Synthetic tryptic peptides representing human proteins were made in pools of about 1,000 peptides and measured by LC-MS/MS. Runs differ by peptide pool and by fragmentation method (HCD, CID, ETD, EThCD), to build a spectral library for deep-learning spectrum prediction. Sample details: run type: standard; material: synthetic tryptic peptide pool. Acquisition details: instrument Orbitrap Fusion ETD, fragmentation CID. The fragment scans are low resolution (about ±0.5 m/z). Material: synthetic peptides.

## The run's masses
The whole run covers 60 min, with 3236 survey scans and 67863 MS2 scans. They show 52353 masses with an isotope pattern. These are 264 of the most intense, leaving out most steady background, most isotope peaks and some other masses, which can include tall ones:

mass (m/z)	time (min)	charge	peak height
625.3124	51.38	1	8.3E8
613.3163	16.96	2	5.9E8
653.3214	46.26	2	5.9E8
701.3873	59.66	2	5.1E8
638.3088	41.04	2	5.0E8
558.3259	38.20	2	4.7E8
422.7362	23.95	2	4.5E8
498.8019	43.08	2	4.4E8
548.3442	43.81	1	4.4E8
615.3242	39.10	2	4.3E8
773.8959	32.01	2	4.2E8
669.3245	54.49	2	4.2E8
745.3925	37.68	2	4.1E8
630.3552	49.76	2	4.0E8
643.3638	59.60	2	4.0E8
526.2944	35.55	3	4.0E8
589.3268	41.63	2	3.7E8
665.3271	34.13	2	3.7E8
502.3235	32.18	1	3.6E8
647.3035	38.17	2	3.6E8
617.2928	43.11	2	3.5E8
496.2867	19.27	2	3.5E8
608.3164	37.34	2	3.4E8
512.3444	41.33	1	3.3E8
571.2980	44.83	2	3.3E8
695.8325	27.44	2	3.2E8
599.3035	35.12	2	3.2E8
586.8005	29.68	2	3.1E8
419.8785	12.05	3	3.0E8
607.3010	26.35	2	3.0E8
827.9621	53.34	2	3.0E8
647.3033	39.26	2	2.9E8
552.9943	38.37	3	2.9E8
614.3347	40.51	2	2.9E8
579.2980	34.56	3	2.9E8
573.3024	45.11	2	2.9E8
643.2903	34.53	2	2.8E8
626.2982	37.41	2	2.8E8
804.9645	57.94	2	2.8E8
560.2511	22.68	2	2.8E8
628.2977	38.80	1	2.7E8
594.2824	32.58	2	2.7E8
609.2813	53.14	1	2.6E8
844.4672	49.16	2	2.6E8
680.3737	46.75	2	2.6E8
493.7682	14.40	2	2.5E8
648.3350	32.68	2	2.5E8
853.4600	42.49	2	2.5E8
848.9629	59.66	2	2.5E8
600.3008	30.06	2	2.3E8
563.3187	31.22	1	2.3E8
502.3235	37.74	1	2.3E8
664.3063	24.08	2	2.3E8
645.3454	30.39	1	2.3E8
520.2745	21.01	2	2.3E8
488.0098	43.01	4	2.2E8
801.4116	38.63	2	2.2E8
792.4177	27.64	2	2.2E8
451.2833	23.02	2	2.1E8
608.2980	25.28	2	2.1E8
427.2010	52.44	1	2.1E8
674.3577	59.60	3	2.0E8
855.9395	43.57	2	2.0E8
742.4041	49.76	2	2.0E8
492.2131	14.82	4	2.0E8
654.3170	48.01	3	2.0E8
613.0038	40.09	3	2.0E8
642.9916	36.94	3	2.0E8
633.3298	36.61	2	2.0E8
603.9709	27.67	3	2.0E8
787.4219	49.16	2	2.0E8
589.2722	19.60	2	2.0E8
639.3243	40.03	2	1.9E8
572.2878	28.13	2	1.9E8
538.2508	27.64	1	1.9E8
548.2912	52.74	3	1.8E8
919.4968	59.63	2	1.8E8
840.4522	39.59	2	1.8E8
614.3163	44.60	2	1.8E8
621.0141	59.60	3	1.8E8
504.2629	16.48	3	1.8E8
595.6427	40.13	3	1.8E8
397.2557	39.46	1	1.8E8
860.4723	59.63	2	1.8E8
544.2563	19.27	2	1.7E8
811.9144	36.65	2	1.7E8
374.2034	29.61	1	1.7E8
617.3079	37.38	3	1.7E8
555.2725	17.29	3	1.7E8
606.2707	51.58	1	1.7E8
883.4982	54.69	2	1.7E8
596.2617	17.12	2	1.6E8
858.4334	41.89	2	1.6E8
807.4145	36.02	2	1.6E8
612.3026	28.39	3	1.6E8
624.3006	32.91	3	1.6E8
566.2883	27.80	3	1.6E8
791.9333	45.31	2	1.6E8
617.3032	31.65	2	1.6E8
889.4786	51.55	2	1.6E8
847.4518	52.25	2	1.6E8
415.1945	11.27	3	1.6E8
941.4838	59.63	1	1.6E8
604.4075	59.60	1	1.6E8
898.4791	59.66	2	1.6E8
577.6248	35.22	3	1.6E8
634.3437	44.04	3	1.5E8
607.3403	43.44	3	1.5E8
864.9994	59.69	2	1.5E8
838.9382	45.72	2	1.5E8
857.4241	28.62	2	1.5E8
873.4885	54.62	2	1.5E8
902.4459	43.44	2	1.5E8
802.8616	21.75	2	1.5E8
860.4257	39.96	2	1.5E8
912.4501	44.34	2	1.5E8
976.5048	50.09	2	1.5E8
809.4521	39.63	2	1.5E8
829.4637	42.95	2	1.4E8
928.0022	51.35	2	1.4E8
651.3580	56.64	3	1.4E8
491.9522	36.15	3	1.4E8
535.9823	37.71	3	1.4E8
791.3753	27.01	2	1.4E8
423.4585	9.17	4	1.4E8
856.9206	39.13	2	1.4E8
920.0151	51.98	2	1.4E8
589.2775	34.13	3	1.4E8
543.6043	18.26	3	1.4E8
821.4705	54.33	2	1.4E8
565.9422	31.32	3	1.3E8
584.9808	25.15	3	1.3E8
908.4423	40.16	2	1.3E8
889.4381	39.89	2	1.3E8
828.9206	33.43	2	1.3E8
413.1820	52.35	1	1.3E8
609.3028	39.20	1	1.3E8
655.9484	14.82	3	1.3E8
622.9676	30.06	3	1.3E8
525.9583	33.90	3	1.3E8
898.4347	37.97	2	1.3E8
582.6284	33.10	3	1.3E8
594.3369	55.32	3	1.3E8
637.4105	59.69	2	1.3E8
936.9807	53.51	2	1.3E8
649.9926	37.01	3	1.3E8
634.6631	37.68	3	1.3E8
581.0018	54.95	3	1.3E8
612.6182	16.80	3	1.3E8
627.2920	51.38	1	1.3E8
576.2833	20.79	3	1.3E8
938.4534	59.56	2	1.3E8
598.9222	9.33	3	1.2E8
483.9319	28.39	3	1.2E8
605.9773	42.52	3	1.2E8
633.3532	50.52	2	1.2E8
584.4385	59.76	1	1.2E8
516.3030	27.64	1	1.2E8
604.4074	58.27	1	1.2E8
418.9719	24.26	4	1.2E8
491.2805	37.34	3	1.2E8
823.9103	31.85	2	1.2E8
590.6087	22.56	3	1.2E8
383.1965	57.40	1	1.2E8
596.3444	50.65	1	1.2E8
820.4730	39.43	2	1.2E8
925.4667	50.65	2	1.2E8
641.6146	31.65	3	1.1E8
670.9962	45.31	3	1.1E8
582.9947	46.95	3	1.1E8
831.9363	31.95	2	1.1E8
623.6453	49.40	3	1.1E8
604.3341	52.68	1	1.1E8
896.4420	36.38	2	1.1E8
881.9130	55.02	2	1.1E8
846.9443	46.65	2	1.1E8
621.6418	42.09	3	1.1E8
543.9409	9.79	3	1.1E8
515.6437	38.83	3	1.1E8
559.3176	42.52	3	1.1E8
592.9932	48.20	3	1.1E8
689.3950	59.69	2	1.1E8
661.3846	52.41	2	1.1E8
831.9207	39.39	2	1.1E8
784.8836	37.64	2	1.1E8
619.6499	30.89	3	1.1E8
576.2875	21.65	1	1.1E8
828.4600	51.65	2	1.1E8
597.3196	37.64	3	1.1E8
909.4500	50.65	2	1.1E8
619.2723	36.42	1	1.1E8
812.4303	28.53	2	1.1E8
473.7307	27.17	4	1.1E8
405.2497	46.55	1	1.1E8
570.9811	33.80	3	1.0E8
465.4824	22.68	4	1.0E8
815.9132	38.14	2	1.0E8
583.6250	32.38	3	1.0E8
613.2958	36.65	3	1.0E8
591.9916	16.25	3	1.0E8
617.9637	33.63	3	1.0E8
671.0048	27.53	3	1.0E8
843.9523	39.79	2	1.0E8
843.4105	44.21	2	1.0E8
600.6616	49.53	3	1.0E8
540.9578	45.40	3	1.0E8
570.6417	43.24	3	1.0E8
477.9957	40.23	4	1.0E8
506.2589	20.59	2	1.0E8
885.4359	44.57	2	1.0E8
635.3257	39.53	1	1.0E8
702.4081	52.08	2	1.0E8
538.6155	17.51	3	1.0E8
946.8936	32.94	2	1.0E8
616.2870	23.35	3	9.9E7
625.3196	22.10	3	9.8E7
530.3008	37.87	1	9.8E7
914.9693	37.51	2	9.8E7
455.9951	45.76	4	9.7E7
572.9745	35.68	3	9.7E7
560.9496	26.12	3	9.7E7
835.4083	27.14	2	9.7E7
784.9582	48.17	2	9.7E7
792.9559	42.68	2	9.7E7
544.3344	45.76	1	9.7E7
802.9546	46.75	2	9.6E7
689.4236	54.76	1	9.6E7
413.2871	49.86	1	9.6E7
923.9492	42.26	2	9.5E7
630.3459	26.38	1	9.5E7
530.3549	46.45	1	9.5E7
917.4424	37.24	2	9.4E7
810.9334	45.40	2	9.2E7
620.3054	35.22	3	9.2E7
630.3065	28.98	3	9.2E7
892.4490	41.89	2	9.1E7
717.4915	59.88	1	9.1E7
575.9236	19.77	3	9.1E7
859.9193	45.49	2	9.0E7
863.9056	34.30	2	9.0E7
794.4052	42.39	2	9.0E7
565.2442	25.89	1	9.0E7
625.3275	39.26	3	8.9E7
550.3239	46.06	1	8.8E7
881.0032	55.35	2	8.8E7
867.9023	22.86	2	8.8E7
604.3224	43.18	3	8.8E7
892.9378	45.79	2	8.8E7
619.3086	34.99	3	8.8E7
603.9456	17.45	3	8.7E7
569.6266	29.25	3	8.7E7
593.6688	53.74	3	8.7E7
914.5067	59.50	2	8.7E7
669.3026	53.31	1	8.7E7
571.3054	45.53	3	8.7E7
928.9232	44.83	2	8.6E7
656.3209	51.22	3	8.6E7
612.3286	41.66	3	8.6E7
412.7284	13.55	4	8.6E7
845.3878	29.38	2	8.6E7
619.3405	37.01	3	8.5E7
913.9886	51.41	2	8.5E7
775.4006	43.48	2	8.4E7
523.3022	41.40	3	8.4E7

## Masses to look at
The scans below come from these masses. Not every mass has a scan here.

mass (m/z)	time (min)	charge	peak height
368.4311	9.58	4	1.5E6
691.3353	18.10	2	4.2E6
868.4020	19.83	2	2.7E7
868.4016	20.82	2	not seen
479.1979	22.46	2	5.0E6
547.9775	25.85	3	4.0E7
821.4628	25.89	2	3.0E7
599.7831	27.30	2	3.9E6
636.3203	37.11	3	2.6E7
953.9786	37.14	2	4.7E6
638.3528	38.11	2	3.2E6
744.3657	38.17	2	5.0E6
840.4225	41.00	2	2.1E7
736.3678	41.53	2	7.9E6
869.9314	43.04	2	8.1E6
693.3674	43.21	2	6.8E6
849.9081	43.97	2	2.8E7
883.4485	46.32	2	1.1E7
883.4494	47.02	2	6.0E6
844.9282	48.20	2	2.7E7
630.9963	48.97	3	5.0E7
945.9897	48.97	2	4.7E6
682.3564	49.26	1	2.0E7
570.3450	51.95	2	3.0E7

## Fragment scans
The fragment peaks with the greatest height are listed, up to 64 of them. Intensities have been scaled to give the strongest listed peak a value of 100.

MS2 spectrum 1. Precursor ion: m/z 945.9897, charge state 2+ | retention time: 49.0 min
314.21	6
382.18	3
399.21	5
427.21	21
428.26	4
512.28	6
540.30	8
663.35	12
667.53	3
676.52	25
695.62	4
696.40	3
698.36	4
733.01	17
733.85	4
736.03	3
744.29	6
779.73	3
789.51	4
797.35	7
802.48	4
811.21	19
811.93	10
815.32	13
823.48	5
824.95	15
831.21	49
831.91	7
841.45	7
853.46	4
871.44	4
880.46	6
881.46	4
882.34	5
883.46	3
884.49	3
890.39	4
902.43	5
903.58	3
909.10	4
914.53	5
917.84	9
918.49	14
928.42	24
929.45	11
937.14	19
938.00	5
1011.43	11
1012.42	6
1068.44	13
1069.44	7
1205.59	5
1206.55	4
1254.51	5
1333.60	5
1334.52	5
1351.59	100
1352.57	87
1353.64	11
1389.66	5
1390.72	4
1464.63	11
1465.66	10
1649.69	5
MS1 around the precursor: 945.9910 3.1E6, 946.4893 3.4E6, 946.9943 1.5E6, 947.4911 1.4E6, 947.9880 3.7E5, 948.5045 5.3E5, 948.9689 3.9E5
Call: IEAILPWGPTDIDHWK (99%)
Fragment annotation: y5 698.36; y7 914.53; y8 1011.43; y9 1068.44; y10 1254.51; y11 1351.59; y11(2+) 676.52; y12 1464.63; y12(2+) 733.01; y13(2+) 789.51; y14(2+) 824.95; b3 314.21; b4 427.21; b5 540.30; b7 823.48; b8 880.46; y11-H2O 1333.60; a4 399.21; a5 512.28; p-H2O(2+) 937.14; b4 isotope 428.26; b8 isotope 881.46; y8 isotope 1012.42; y9 isotope 1069.44; y11 isotope 1352.57; y12 isotope 1465.66

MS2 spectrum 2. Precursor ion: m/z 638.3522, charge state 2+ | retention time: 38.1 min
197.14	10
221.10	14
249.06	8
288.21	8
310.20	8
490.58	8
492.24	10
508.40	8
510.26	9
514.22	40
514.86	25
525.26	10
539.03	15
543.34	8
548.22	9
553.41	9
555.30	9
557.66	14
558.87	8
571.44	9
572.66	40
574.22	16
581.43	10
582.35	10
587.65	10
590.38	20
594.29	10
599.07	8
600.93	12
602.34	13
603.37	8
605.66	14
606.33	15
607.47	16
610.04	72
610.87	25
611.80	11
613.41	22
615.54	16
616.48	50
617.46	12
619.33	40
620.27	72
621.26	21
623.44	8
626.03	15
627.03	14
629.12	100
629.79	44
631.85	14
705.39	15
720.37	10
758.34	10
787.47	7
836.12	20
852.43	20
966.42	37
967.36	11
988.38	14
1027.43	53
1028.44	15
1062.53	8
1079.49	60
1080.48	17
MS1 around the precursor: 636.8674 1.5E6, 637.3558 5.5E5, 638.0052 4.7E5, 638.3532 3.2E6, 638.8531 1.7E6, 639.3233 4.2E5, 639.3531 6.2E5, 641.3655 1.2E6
Call: PVINFDGATTLK (90%)
Fragment annotation: y6 590.38; y7 705.39; y8 852.43; y9 966.42; y10 1079.49; b2 197.14; b3 310.20; b5 571.44; y10-NH3 1062.53; b5-H2O 553.41; a5 543.34; p-H2O(2+) 629.12; y9 isotope 967.36; y10 isotope 1080.48

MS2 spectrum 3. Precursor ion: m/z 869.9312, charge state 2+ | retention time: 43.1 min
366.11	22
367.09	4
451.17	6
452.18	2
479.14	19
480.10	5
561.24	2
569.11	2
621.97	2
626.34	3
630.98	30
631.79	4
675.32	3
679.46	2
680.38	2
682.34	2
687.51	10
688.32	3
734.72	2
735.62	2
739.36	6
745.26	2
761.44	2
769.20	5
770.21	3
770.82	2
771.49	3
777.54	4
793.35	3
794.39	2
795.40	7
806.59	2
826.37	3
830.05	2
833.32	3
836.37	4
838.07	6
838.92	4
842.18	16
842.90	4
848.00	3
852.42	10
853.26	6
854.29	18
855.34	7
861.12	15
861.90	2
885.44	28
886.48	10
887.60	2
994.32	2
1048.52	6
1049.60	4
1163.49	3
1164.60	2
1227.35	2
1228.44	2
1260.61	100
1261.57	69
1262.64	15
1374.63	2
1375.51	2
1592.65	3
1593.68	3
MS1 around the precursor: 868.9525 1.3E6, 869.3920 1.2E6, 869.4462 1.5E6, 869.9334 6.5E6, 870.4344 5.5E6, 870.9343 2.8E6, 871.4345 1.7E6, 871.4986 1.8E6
Call: SDYLPDYPLNSDLVK (99%)
Fragment annotation: y5 561.24; y6 675.32; y8 885.44; y9 1048.52; y10 1163.49; y11 1260.61; y11(2+) 630.98; y12(2+) 687.51; b3 366.11; b4 479.14; b7 854.29; b14 1592.65; b7-H2O 836.37; a4 451.17; p-H2O(2+) 861.12; b3 isotope 367.09; b4 isotope 480.10; b7 isotope 855.34; y8 isotope 886.48; y9 isotope 1049.60; y10 isotope 1164.60; y11 isotope 1261.57; b14 isotope 1593.68

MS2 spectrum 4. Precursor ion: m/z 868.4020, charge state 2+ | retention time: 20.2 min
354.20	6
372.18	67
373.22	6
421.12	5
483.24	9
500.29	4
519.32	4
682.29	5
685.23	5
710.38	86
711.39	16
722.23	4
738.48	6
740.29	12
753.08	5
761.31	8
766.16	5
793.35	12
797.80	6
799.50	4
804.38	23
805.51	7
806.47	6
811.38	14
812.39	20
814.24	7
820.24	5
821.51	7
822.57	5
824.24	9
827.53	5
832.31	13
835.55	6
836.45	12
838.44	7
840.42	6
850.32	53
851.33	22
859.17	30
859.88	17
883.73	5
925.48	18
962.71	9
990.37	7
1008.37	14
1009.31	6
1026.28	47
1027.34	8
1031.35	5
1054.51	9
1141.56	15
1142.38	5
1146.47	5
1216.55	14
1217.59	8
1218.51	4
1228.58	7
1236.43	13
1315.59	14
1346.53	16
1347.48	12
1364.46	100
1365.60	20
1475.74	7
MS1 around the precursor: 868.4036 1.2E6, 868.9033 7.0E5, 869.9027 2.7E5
Call: PYC(cam)SSSESQPLQPQK (99%)
Fragment annotation: y3 372.18; y4 500.29; y6 710.38; y7 838.44; y8 925.48; y9 1054.51; y10 1141.56; y11 1228.58; y12 1315.59; y13 1475.74; y13(2+) 738.48; b3 421.12; b6 682.29; b9 1026.28; b11 1236.43; b12 1364.46; y3-H2O 354.20; y4-NH3 483.24; b9-H2O 1008.37; b12-H2O 1346.53; p-H2O(2+) 859.17; y3 isotope 373.22; y6 isotope 711.39; b9 isotope 1027.34; y10 isotope 1142.38; b12 isotope 1365.60

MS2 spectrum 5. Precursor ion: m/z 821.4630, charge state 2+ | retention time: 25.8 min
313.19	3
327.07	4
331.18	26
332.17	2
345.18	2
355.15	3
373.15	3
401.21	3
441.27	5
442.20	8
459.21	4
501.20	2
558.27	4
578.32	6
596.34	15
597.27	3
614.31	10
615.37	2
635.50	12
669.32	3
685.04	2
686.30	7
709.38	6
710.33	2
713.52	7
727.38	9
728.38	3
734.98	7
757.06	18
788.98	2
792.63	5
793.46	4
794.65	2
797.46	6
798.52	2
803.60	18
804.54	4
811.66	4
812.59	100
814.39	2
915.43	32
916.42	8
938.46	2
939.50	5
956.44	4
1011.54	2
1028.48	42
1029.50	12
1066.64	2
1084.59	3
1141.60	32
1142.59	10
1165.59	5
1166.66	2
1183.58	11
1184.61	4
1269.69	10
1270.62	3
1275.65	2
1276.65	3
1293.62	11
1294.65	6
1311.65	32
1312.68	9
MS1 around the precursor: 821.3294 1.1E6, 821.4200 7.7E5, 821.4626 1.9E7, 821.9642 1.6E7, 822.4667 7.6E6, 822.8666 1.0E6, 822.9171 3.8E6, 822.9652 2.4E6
Call: ESGVKIITQQVQPSK (99%)
Fragment annotation: y3 331.18; y4 459.21; y5 558.27; y6 686.30; y7 814.39; y8 915.43; y9 1028.48; y10 1141.60; y11 1269.69; y11(2+) 635.50; y12(2+) 685.04; y13(2+) 713.52; y14(2+) 757.06; b4 373.15; b5 501.20; b6 614.31; b7 727.38; b9 956.44; b10 1084.59; b11 1183.58; b12 1311.65; y3-H2O 313.19; y4-H2O 441.27; y4-NH3 442.20; y6-NH3 669.32; y7-NH3 797.46; y9-NH3 1011.54; b4-H2O 355.15; b6-H2O 596.34; b7-H2O 709.38; b9-H2O 938.46; b9-NH3 939.50; b10-H2O 1066.64; b11-H2O 1165.59; b12-H2O 1293.62; a4 345.18; p-H2O(2+) 812.59; b6 isotope 615.37; b7 isotope 728.38; y7-NH3 isotope 798.52; y8 isotope 916.42; y9 isotope 1029.50; y10 isotope 1142.59; b11 isotope 1184.61; y11 isotope 1270.62; b12 isotope 1312.68

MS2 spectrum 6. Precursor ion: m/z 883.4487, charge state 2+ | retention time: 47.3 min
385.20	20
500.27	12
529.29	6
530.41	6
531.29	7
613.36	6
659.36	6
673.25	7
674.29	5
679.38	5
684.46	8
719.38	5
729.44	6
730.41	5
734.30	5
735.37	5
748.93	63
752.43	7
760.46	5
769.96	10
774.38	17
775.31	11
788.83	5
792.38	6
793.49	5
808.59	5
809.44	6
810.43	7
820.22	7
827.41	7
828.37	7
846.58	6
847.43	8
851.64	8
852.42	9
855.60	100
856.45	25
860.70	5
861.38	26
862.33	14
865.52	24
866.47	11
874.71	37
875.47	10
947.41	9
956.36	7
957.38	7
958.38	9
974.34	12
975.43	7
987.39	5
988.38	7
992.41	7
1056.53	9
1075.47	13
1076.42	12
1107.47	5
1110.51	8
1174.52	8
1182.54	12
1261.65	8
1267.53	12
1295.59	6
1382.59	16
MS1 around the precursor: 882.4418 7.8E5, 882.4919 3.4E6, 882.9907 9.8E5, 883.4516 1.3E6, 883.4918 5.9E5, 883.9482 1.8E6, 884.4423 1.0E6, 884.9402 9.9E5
Call: PFFLSVTLSDQNNQR (99%)
Fragment annotation: y4 531.29; y5 659.36; y6 774.38; y7 861.38; y8 974.34; y9 1075.47; y10 1174.52; y11 1261.65; b7 792.38; b9 992.41; b10 1107.47; y8-H2O 956.36; y8-NH3 957.38; b6-H2O 673.25; p-H2O(2+) 874.71; y6 isotope 775.31; y7 isotope 862.33; y8 isotope 975.43

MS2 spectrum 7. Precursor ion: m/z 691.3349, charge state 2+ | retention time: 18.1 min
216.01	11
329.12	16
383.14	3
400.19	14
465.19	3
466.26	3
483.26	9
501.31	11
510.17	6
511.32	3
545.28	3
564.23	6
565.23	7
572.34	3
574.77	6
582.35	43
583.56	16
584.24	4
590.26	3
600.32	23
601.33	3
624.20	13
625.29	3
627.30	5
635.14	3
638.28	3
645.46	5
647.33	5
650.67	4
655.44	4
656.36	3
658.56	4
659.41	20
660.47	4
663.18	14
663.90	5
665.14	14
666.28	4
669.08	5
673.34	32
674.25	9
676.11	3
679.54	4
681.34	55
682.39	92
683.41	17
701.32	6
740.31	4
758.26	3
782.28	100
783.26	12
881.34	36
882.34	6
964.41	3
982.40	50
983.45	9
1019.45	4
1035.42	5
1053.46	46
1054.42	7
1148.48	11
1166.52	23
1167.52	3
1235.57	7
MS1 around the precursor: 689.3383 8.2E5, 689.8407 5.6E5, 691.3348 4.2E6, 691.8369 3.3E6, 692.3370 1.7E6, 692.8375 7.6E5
Call: SQIATVTGNM(ox)ESK (99%)
Fragment annotation: y4 510.17; y5 624.20; y6 681.34; y7 782.28; y8 881.34; y9 982.40; y10 1053.46; y11 1166.52; b2 216.01; b3 329.12; b4 400.19; b5 501.31; b6 600.32; b7 701.32; b8 758.26; b10 1019.45; b11 1148.48; b12 1235.57; y6-H2O 663.18; y9-H2O 964.41; y10-H2O 1035.42; b4-NH3 383.14; b5-H2O 483.26; b6-H2O 582.35; b8-H2O 740.31; a6 572.34; a7 673.34; p-H2O(2+) 682.39; b6 isotope 601.33; y5 isotope 625.29; y7 isotope 783.26; y8 isotope 882.34; y9 isotope 983.45; y10 isotope 1054.42; y11 isotope 1167.52

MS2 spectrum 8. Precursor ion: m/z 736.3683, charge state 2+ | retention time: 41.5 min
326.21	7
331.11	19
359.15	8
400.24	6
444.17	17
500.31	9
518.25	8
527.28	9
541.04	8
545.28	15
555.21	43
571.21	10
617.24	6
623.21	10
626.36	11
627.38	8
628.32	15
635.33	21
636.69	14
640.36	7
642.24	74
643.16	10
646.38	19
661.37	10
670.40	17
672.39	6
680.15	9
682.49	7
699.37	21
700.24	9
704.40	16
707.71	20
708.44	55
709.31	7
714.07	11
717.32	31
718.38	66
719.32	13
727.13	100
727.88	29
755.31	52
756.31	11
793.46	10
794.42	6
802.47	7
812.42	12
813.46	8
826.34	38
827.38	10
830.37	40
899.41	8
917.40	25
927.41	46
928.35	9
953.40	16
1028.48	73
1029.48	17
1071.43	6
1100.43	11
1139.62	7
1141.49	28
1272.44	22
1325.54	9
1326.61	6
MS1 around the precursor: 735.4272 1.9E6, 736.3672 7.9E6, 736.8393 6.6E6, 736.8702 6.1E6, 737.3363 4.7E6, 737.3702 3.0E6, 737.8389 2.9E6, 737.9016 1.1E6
Call: MAQITTAISC(cam)FTK (99%)
Fragment annotation: y4 555.21; y5 642.24; y6 755.31; y7 826.34; y8 927.41; y9 1028.48; y10 1141.49; y10(2+) 571.21; y11(2+) 635.33; b3 331.11; b4 444.17; b5 545.28; b6 646.38; b7 717.32; b8 830.37; b9 917.40; b12 1325.54; b5-H2O 527.28; b6-H2O 628.32; b7-H2O 699.37; b8-H2O 812.42; b9-H2O 899.41; a8 802.47; p-H2O(2+) 727.13; y5 isotope 643.16; y6 isotope 756.31; y7 isotope 827.38; y8 isotope 928.35; y9 isotope 1029.48; b12 isotope 1326.61

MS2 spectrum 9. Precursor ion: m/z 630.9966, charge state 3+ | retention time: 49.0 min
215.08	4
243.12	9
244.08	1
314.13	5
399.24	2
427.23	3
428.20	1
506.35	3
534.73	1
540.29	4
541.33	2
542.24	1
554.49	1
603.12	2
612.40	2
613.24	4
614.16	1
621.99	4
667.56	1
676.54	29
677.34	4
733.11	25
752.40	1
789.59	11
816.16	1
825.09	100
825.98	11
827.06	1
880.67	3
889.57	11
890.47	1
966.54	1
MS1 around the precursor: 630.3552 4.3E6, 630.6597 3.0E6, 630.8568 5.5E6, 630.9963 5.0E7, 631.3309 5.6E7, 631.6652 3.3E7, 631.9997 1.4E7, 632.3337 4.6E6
The same neutral mass as scan 1, at another charge and at about the same time. Recurring here: scan 1's b3, b4, b5, y11(2+), y12(2+), y13(2+) and y14(2+).
Call: IEAILPWGPTDIDHWK (90%)
Fragment annotation: y8(2+) 506.35; y11(2+) 676.54; y12(2+) 733.11; y13(2+) 789.59; y14(2+) 825.09; y15(2+) 889.57; b2 243.12; b3 314.13; b4 427.23; b5 540.29; a2 215.08; a4 399.24; b4 isotope 428.20; b5 isotope 541.33

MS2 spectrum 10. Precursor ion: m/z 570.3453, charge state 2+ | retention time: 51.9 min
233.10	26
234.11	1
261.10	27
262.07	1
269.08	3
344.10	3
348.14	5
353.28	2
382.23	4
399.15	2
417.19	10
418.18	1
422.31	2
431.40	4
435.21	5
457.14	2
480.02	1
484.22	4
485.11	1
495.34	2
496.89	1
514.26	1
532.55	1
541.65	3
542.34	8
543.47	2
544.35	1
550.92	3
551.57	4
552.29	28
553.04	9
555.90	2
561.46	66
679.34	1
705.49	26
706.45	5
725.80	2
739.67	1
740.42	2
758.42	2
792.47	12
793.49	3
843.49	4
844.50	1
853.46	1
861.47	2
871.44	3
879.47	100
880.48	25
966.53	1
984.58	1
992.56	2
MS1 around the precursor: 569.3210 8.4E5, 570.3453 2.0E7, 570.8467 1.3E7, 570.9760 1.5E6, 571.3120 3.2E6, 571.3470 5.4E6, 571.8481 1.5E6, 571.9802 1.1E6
Call: FLSSPLLILH (99%)
Fragment annotation: y2 269.08; y3 382.23; y6 705.49; y7 792.47; y8 879.47; b2 261.10; b3 348.14; b4 435.21; b7 758.42; b8 871.44; b9 984.58; b4-H2O 417.19; b7-H2O 740.42; a2 233.10; a8 843.49; p-H2O(2+) 561.46; b4-H2O isotope 418.18; y6 isotope 706.45; y7 isotope 793.49; y8 isotope 880.48

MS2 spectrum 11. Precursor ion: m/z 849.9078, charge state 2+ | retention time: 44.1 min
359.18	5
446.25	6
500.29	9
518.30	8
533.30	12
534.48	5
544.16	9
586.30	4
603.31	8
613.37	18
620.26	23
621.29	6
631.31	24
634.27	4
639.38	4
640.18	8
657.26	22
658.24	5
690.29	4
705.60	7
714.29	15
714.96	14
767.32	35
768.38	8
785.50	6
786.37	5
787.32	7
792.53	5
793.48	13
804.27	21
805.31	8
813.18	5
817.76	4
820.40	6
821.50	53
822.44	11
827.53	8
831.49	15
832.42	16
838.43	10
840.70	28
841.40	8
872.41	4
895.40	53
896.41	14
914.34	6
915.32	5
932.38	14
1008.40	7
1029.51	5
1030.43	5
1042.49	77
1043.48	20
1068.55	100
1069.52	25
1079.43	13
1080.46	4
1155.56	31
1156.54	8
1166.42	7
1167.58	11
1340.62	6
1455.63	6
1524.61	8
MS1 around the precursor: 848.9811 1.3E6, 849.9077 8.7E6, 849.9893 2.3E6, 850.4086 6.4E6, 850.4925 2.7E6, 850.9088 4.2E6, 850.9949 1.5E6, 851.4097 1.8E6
Call: DQDGQIFGAFSSSAIR (99%)
Fragment annotation: y3 359.18; y4 446.25; y5 533.30; y6 620.26; y7 767.32; y8 838.43; y9 895.40; y10 1042.49; y11 1155.56; y14 1455.63; y15(2+) 792.53; b5 544.16; b6 657.26; b7 804.27; b9 932.38; b10 1079.43; b11 1166.42; b15 1524.61; y6-NH3 603.31; y8-H2O 820.40; b6-NH3 640.18; b7-NH3 787.32; b9-H2O 914.34; p-H2O(2+) 840.70; y5 isotope 534.48; y6 isotope 621.29; b6 isotope 658.24; y7 isotope 768.38; b7 isotope 805.31; y9 isotope 896.41; y10 isotope 1043.48; b10 isotope 1080.46; y11 isotope 1156.54

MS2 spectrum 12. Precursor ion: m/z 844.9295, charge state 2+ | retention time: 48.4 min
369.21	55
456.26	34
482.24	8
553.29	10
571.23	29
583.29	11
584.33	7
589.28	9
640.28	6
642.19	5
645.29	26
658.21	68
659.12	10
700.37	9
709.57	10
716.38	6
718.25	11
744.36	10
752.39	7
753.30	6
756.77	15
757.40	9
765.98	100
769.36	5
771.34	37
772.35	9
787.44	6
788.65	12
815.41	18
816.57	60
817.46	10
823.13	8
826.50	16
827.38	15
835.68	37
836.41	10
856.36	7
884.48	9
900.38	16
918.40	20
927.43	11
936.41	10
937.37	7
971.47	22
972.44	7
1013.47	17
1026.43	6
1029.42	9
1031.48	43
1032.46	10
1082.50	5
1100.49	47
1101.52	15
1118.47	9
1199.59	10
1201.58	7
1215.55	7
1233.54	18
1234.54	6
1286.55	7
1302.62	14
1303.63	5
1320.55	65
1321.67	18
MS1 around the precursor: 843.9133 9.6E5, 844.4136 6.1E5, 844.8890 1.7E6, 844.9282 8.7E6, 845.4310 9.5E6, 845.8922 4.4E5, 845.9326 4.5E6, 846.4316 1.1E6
Call: ASPFSVESLLSDSPPR (99%)
Fragment annotation: y3 369.21; y4 456.26; y6 658.21; y7 771.34; y8 884.48; y9 971.47; y10 1100.49; y11 1199.59; y12 1286.55; y14(2+) 765.98; b6 589.28; b7 718.25; b9 918.40; b10 1031.48; b11 1118.47; b12 1233.54; b13 1320.55; y5-H2O 553.29; y6-H2O 640.28; y10-H2O 1082.50; b7-H2O 700.37; b8-H2O 787.44; b9-H2O 900.38; b10-H2O 1013.47; b12-H2O 1215.55; b13-H2O 1302.62; y5 or b6-H2O 571.23; p-H2O(2+) 835.68; y6 isotope 659.12; y7 isotope 772.35; y9 isotope 972.44; b10 isotope 1032.46; y10 isotope 1101.52; b12 isotope 1234.54; b13-H2O isotope 1303.63; b13 isotope 1321.67

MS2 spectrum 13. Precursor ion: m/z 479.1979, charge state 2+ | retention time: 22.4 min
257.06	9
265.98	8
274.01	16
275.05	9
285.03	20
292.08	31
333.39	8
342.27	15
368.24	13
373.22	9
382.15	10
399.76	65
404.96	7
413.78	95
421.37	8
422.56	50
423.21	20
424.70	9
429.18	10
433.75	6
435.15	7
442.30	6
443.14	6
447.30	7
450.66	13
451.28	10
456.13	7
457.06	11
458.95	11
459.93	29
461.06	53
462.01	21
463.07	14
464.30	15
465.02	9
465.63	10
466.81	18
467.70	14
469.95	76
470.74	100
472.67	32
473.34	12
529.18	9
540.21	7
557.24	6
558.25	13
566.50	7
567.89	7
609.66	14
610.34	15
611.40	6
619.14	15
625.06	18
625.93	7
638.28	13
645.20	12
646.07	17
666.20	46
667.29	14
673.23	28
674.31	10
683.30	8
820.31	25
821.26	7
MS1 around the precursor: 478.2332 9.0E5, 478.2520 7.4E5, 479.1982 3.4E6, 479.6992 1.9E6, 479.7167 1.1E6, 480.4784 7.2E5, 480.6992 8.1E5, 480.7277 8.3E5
Call: HFDEHC(cam)L (99%)
Fragment annotation: y2 292.08; y3 429.18; y4 558.25; y5 673.23; y6 820.31; b2 285.03; b4 529.18; b5 666.20; b6(2+) 413.78; y4-H2O 540.21; b3-H2O 382.15; a2 257.06; p-H2O(2+) 469.95; b5 isotope 667.29; y5 isotope 674.31; y6 isotope 821.26

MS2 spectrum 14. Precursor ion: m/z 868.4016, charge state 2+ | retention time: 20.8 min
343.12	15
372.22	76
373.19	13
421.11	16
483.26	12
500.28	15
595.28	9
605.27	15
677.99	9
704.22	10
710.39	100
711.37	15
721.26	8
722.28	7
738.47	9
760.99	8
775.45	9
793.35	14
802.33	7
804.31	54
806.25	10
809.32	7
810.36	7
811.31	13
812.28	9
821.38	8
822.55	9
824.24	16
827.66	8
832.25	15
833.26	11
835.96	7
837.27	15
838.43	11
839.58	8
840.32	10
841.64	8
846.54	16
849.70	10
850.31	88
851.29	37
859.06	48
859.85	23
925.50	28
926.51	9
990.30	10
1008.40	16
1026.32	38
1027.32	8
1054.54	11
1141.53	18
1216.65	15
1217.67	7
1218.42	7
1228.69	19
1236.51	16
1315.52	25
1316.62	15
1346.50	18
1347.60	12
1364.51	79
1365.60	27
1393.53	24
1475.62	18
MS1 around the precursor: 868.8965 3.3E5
The same precursor as scan 4. Recurring here: scan 4's y7, y8, y9, y10, y11, y12, y13 and y13(2+).
Call: PYC(cam)SSSESQPLQPQK (99%)
Fragment annotation: y3 372.22; y4 500.28; y6 710.39; y7 838.43; y8 925.50; y9 1054.54; y10 1141.53; y11 1228.69; y12 1315.52; y13 1475.62; y13(2+) 738.47; b3 421.11; b7 811.31; b9 1026.32; b11 1236.51; b12 1364.51; y4-NH3 483.26; y7-NH3 821.38; b9-H2O 1008.40; b11-H2O 1218.42; b12-H2O 1346.50; y5-H2O or b5 595.28; p-H2O(2+) 859.06; y3 isotope 373.19; y6 isotope 711.37; y8 isotope 926.51; b9 isotope 1027.32; y12 isotope 1316.62; b12-H2O isotope 1347.60; b12 isotope 1365.60

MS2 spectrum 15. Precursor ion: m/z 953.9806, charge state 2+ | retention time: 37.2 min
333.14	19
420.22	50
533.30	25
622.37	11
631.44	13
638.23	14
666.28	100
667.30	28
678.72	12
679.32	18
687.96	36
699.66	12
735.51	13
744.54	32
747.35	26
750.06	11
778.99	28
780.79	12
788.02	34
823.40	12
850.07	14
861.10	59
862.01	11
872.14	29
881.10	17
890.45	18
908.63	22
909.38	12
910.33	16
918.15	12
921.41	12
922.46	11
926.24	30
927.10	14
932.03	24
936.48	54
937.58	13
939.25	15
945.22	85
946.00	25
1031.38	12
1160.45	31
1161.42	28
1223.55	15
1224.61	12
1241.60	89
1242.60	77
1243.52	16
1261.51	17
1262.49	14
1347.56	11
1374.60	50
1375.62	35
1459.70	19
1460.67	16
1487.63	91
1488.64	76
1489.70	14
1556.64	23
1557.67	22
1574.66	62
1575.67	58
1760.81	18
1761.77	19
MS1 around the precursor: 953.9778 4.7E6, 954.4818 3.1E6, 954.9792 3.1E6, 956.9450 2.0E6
Call: SVC(cam)YRPPGNETLLSWK (99%)
Fragment annotation: y2 333.14; y3 420.22; y4 533.30; y6 747.35; y11 1241.60; y13(2+) 780.79; y14(2+) 861.10; y15(2+) 910.33; b5 666.28; b9 1031.38; b10 1160.45; b11 1261.51; b11(2+) 631.44; b12 1374.60; b12(2+) 687.96; b13 1487.63; b13(2+) 744.54; b14 1574.66; b14(2+) 788.02; b15 1760.81; b15(2+) 881.10; y11-H2O 1223.55; b14-H2O 1556.64; a5 638.23; a13 1459.70; p-H2O(2+) 945.22; b5 isotope 667.30; b10 isotope 1161.42; y11 isotope 1242.60; b11 isotope 1262.49; b12 isotope 1375.62; b13 isotope 1488.64; b14 isotope 1575.67; b15 isotope 1761.77

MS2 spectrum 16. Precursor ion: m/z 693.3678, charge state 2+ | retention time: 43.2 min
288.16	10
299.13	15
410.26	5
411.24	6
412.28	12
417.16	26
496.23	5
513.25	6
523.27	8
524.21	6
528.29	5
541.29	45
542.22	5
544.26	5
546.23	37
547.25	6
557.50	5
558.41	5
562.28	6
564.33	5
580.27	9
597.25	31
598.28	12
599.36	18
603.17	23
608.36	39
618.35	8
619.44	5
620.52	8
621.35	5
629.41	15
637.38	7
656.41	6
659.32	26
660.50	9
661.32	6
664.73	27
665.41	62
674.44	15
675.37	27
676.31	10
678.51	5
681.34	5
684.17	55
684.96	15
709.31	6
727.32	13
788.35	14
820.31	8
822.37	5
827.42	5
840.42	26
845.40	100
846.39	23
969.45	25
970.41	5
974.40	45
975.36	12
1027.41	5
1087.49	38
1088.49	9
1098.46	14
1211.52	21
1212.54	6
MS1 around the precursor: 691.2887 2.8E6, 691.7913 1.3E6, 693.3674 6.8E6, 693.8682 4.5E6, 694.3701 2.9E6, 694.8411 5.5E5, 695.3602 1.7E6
Call: GLQLEGELEELR (99%)
Fragment annotation: y2 288.16; y3 417.16; y4 546.23; y5 659.32; y6 788.35; y7 845.40; y8 974.40; y9 1087.49; y9(2+) 544.26; y10(2+) 608.36; y11(2+) 664.73; b3 299.13; b4 412.28; b5 541.29; b6 598.28; b7 727.32; b8 840.42; b9 969.45; b10 1098.46; b11 1211.52; y4-H2O 528.29; y7-H2O 827.42; y10-H2O(2+) 599.36; b5-H2O 523.27; b6-H2O 580.27; b7-H2O 709.31; b8-H2O 822.37; a5 513.25; p-H2O(2+) 684.17; b5 isotope 542.22; y4 isotope 547.25; y5 isotope 660.50; y7 isotope 846.39; b9 isotope 970.41; y8 isotope 975.36; y9 isotope 1088.49; b11 isotope 1212.54

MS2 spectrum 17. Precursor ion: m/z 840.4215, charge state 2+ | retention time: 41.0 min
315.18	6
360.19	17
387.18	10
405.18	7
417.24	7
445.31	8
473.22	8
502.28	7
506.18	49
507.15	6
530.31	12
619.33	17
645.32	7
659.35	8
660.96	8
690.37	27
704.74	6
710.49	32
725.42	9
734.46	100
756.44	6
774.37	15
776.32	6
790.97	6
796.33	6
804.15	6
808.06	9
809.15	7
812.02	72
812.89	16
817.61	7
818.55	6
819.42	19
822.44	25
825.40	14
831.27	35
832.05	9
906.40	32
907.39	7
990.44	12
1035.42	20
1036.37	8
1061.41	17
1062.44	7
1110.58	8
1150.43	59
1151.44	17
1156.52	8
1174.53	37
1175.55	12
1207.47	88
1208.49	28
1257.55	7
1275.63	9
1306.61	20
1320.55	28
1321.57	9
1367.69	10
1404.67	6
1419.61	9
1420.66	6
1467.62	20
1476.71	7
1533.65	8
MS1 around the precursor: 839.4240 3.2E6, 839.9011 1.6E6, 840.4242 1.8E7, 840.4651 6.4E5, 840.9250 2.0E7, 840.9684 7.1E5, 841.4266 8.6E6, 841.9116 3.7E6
Call: IFLGVDESEALTEEK (99%)
Fragment annotation: y3 405.18; y4 506.18; y5 619.33; y6 690.37; y7 819.42; y8 906.40; y9 1035.42; y10 1150.43; y12 1306.61; y13 1419.61; y13(2+) 710.49; b5 530.31; b6 645.32; b7 774.37; b9 990.44; b10 1061.41; b11 1174.53; b12 1275.63; b13 1404.67; b14 1533.65; y3-H2O 387.18; b7-H2O 756.44; b11-H2O 1156.52; b12-H2O 1257.55; a5 502.28; p-H2O(2+) 831.27; y4 isotope 507.15; y8 isotope 907.39; y9 isotope 1036.37; b10 isotope 1062.44; y10 isotope 1151.44; b11 isotope 1175.55; y13 isotope 1420.66

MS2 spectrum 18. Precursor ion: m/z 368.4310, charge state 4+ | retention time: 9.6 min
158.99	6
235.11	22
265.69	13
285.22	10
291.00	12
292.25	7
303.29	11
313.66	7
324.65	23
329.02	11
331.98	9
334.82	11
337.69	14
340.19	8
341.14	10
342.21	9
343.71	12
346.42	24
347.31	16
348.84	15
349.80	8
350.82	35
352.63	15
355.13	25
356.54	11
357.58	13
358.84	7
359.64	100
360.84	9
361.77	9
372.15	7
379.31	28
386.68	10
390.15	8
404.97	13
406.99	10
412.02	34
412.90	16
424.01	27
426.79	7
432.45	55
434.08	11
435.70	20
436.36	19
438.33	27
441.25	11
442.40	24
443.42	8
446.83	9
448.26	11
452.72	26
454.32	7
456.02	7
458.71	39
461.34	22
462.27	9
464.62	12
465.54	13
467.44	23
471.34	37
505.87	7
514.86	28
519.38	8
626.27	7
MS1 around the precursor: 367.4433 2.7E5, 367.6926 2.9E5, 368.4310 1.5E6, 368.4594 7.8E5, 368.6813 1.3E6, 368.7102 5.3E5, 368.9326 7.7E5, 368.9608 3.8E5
Call: PHHASAIMGHQER (99%)
Fragment annotation: y3 432.45; y5 626.27; y5(2+) 313.66; y6(2+) 379.31; y7(2+) 435.70; y8(2+) 471.34; y9(2+) 514.86; y12(3+) 458.71; b2 235.11; b3 372.15; y9-H2O(2+) 505.87; b6-H2O(2+) 292.25

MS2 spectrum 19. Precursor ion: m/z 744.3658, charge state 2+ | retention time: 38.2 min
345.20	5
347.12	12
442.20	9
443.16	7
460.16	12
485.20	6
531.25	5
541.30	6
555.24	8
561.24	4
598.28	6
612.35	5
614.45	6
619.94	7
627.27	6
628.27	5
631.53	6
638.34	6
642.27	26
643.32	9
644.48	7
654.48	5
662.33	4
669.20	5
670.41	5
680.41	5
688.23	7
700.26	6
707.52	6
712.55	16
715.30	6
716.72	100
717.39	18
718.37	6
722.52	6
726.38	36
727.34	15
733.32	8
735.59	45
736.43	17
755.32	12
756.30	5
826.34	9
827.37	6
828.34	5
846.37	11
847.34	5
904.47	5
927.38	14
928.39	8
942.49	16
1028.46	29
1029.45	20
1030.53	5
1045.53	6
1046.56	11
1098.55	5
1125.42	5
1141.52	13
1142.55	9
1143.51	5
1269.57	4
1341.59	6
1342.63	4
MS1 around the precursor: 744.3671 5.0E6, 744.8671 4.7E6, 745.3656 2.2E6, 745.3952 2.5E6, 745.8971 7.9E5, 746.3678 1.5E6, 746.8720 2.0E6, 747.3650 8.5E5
Against scan 8, the neutral mass is about 16.00 Da heavier. The peaks in common include scan 8's y4, y5, y6, y7, y8, y9 and y10. Moved by the same mass: that scan's b3 to 347.12, b4 to 460.16, b5 to 561.24, b6 to 662.33, b7 to 733.32.
Call: M(ox)AQITTAISC(cam)FTK (99%)
Fragment annotation: y4 555.24; y5 642.27; y6 755.32; y7 826.34; y8 927.38; y9 1028.46; y10 1141.52; y11 1269.57; b3 347.12; b4 460.16; b5 561.24; b6 662.33; b7 733.32; b8 846.37; b12 1341.59; b4-H2O 442.20; b7-H2O 715.30; p-H2O(2+) 735.59; y5 isotope 643.32; y6 isotope 756.30; b8 isotope 847.34; y8 isotope 928.39; y9 isotope 1029.45; y10 isotope 1142.55; b12 isotope 1342.63

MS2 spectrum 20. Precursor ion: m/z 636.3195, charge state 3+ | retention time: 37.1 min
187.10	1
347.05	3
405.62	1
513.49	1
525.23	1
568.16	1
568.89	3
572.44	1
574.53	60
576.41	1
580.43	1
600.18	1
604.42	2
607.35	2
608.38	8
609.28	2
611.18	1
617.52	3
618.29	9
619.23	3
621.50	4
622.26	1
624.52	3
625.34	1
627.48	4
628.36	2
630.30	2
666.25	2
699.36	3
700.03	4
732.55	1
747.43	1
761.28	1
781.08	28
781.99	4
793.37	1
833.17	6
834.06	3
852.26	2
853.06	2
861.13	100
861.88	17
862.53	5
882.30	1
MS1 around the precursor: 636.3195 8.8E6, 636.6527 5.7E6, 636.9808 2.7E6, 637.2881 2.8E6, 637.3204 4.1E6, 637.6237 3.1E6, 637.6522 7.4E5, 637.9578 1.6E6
Call: SVC(cam)YRPPGNETLLSWK (90%)
Fragment annotation: y11(2+) 621.50; y12(2+) 699.36; y13(2+) 781.08; y14(2+) 861.13; y14(3+) 574.53; b3 347.05

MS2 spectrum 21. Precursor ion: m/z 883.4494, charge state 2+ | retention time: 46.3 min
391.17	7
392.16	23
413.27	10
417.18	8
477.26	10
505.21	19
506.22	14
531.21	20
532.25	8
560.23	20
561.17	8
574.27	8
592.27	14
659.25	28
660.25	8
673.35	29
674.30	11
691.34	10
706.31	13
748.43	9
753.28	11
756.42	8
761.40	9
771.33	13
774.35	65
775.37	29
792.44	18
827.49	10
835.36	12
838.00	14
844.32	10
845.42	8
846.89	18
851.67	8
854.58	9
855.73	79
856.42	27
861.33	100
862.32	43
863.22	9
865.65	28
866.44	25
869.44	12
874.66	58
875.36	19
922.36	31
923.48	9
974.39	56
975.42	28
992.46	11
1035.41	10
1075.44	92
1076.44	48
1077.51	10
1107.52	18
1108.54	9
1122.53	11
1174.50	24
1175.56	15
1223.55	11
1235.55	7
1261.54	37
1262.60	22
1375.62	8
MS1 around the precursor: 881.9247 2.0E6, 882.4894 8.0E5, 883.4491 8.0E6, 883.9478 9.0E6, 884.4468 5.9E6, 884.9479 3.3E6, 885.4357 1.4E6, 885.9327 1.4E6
The same precursor as scan 6. The peaks in common include that scan's y4, y5, y6, y7, y8, y9, y10 and y11.
Call: PFFLSVTLSDQNNQR (99%)
Fragment annotation: y3 417.18; y4 531.21; y5 659.25; y6 774.35; y7 861.33; y8 974.39; y9 1075.44; y10 1174.50; y11 1261.54; y13(2+) 761.40; b3 392.16; b4 505.21; b5 592.27; b6 691.34; b7 792.44; b9 992.46; b10 1107.52; b11 1235.55; y7-NH3 844.32; b5-H2O 574.27; b6-H2O 673.35; a4 477.26; p-H2O(2+) 874.66; y4 isotope 532.25; y5 isotope 660.25; b6-H2O isotope 674.30; y6 isotope 775.37; y7 isotope 862.32; y8 isotope 975.42; y9 isotope 1076.44; b10 isotope 1108.54; y10 isotope 1175.56; y11 isotope 1262.60

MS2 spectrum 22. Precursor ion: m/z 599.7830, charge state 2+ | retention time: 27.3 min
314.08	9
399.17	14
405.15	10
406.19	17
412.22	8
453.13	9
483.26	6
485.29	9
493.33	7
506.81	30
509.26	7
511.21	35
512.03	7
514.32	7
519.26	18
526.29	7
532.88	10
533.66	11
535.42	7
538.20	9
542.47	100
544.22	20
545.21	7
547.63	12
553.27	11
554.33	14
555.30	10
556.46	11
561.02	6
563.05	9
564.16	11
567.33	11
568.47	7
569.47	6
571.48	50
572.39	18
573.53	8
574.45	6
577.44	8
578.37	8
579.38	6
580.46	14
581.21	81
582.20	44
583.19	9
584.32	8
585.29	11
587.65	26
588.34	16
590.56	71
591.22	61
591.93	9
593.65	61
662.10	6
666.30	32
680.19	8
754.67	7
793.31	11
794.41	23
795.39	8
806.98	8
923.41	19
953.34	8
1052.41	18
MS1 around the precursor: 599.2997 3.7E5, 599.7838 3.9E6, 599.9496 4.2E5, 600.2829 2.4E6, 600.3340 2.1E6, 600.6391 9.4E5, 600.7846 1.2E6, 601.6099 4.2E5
Call: DC(cam)EKFLC(cam)VK (99%)
Fragment annotation: y3 406.19; y4 519.26; y5 666.30; y6 794.41; y7 923.41; y8(2+) 542.47; b3 405.15; b5 680.19; b6 793.31; b7 953.34; b8 1052.41; b5-H2O 662.10; p-H2O(2+) 590.56; y6 isotope 795.39

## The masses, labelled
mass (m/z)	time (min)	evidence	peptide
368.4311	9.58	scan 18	PHHASAIMGHQER
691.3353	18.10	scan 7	SQIATVTGNM(ox)ESK
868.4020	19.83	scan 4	PYC(cam)SSSESQPLQPQK
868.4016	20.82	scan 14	PYC(cam)SSSESQPLQPQK
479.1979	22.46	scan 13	HFDEHC(cam)L
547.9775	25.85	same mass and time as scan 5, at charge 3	ESGVKIITQQVQPSK
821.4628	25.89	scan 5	ESGVKIITQQVQPSK
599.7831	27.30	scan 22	DC(cam)EKFLC(cam)VK
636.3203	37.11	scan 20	SVC(cam)YRPPGNETLLSWK
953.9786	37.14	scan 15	SVC(cam)YRPPGNETLLSWK
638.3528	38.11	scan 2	PVINFDGATTLK
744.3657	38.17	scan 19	M(ox)AQITTAISC(cam)FTK
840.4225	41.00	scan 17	IFLGVDESEALTEEK
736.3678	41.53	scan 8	MAQITTAISC(cam)FTK
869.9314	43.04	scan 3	SDYLPDYPLNSDLVK
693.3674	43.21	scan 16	GLQLEGELEELR
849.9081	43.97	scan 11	DQDGQIFGAFSSSAIR
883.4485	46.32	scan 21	PFFLSVTLSDQNNQR
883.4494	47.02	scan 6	PFFLSVTLSDQNNQR
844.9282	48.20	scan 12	ASPFSVESLLSDSPPR
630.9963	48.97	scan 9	IEAILPWGPTDIDHWK
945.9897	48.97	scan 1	IEAILPWGPTDIDHWK
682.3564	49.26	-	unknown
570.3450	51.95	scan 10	FLSSPLLILH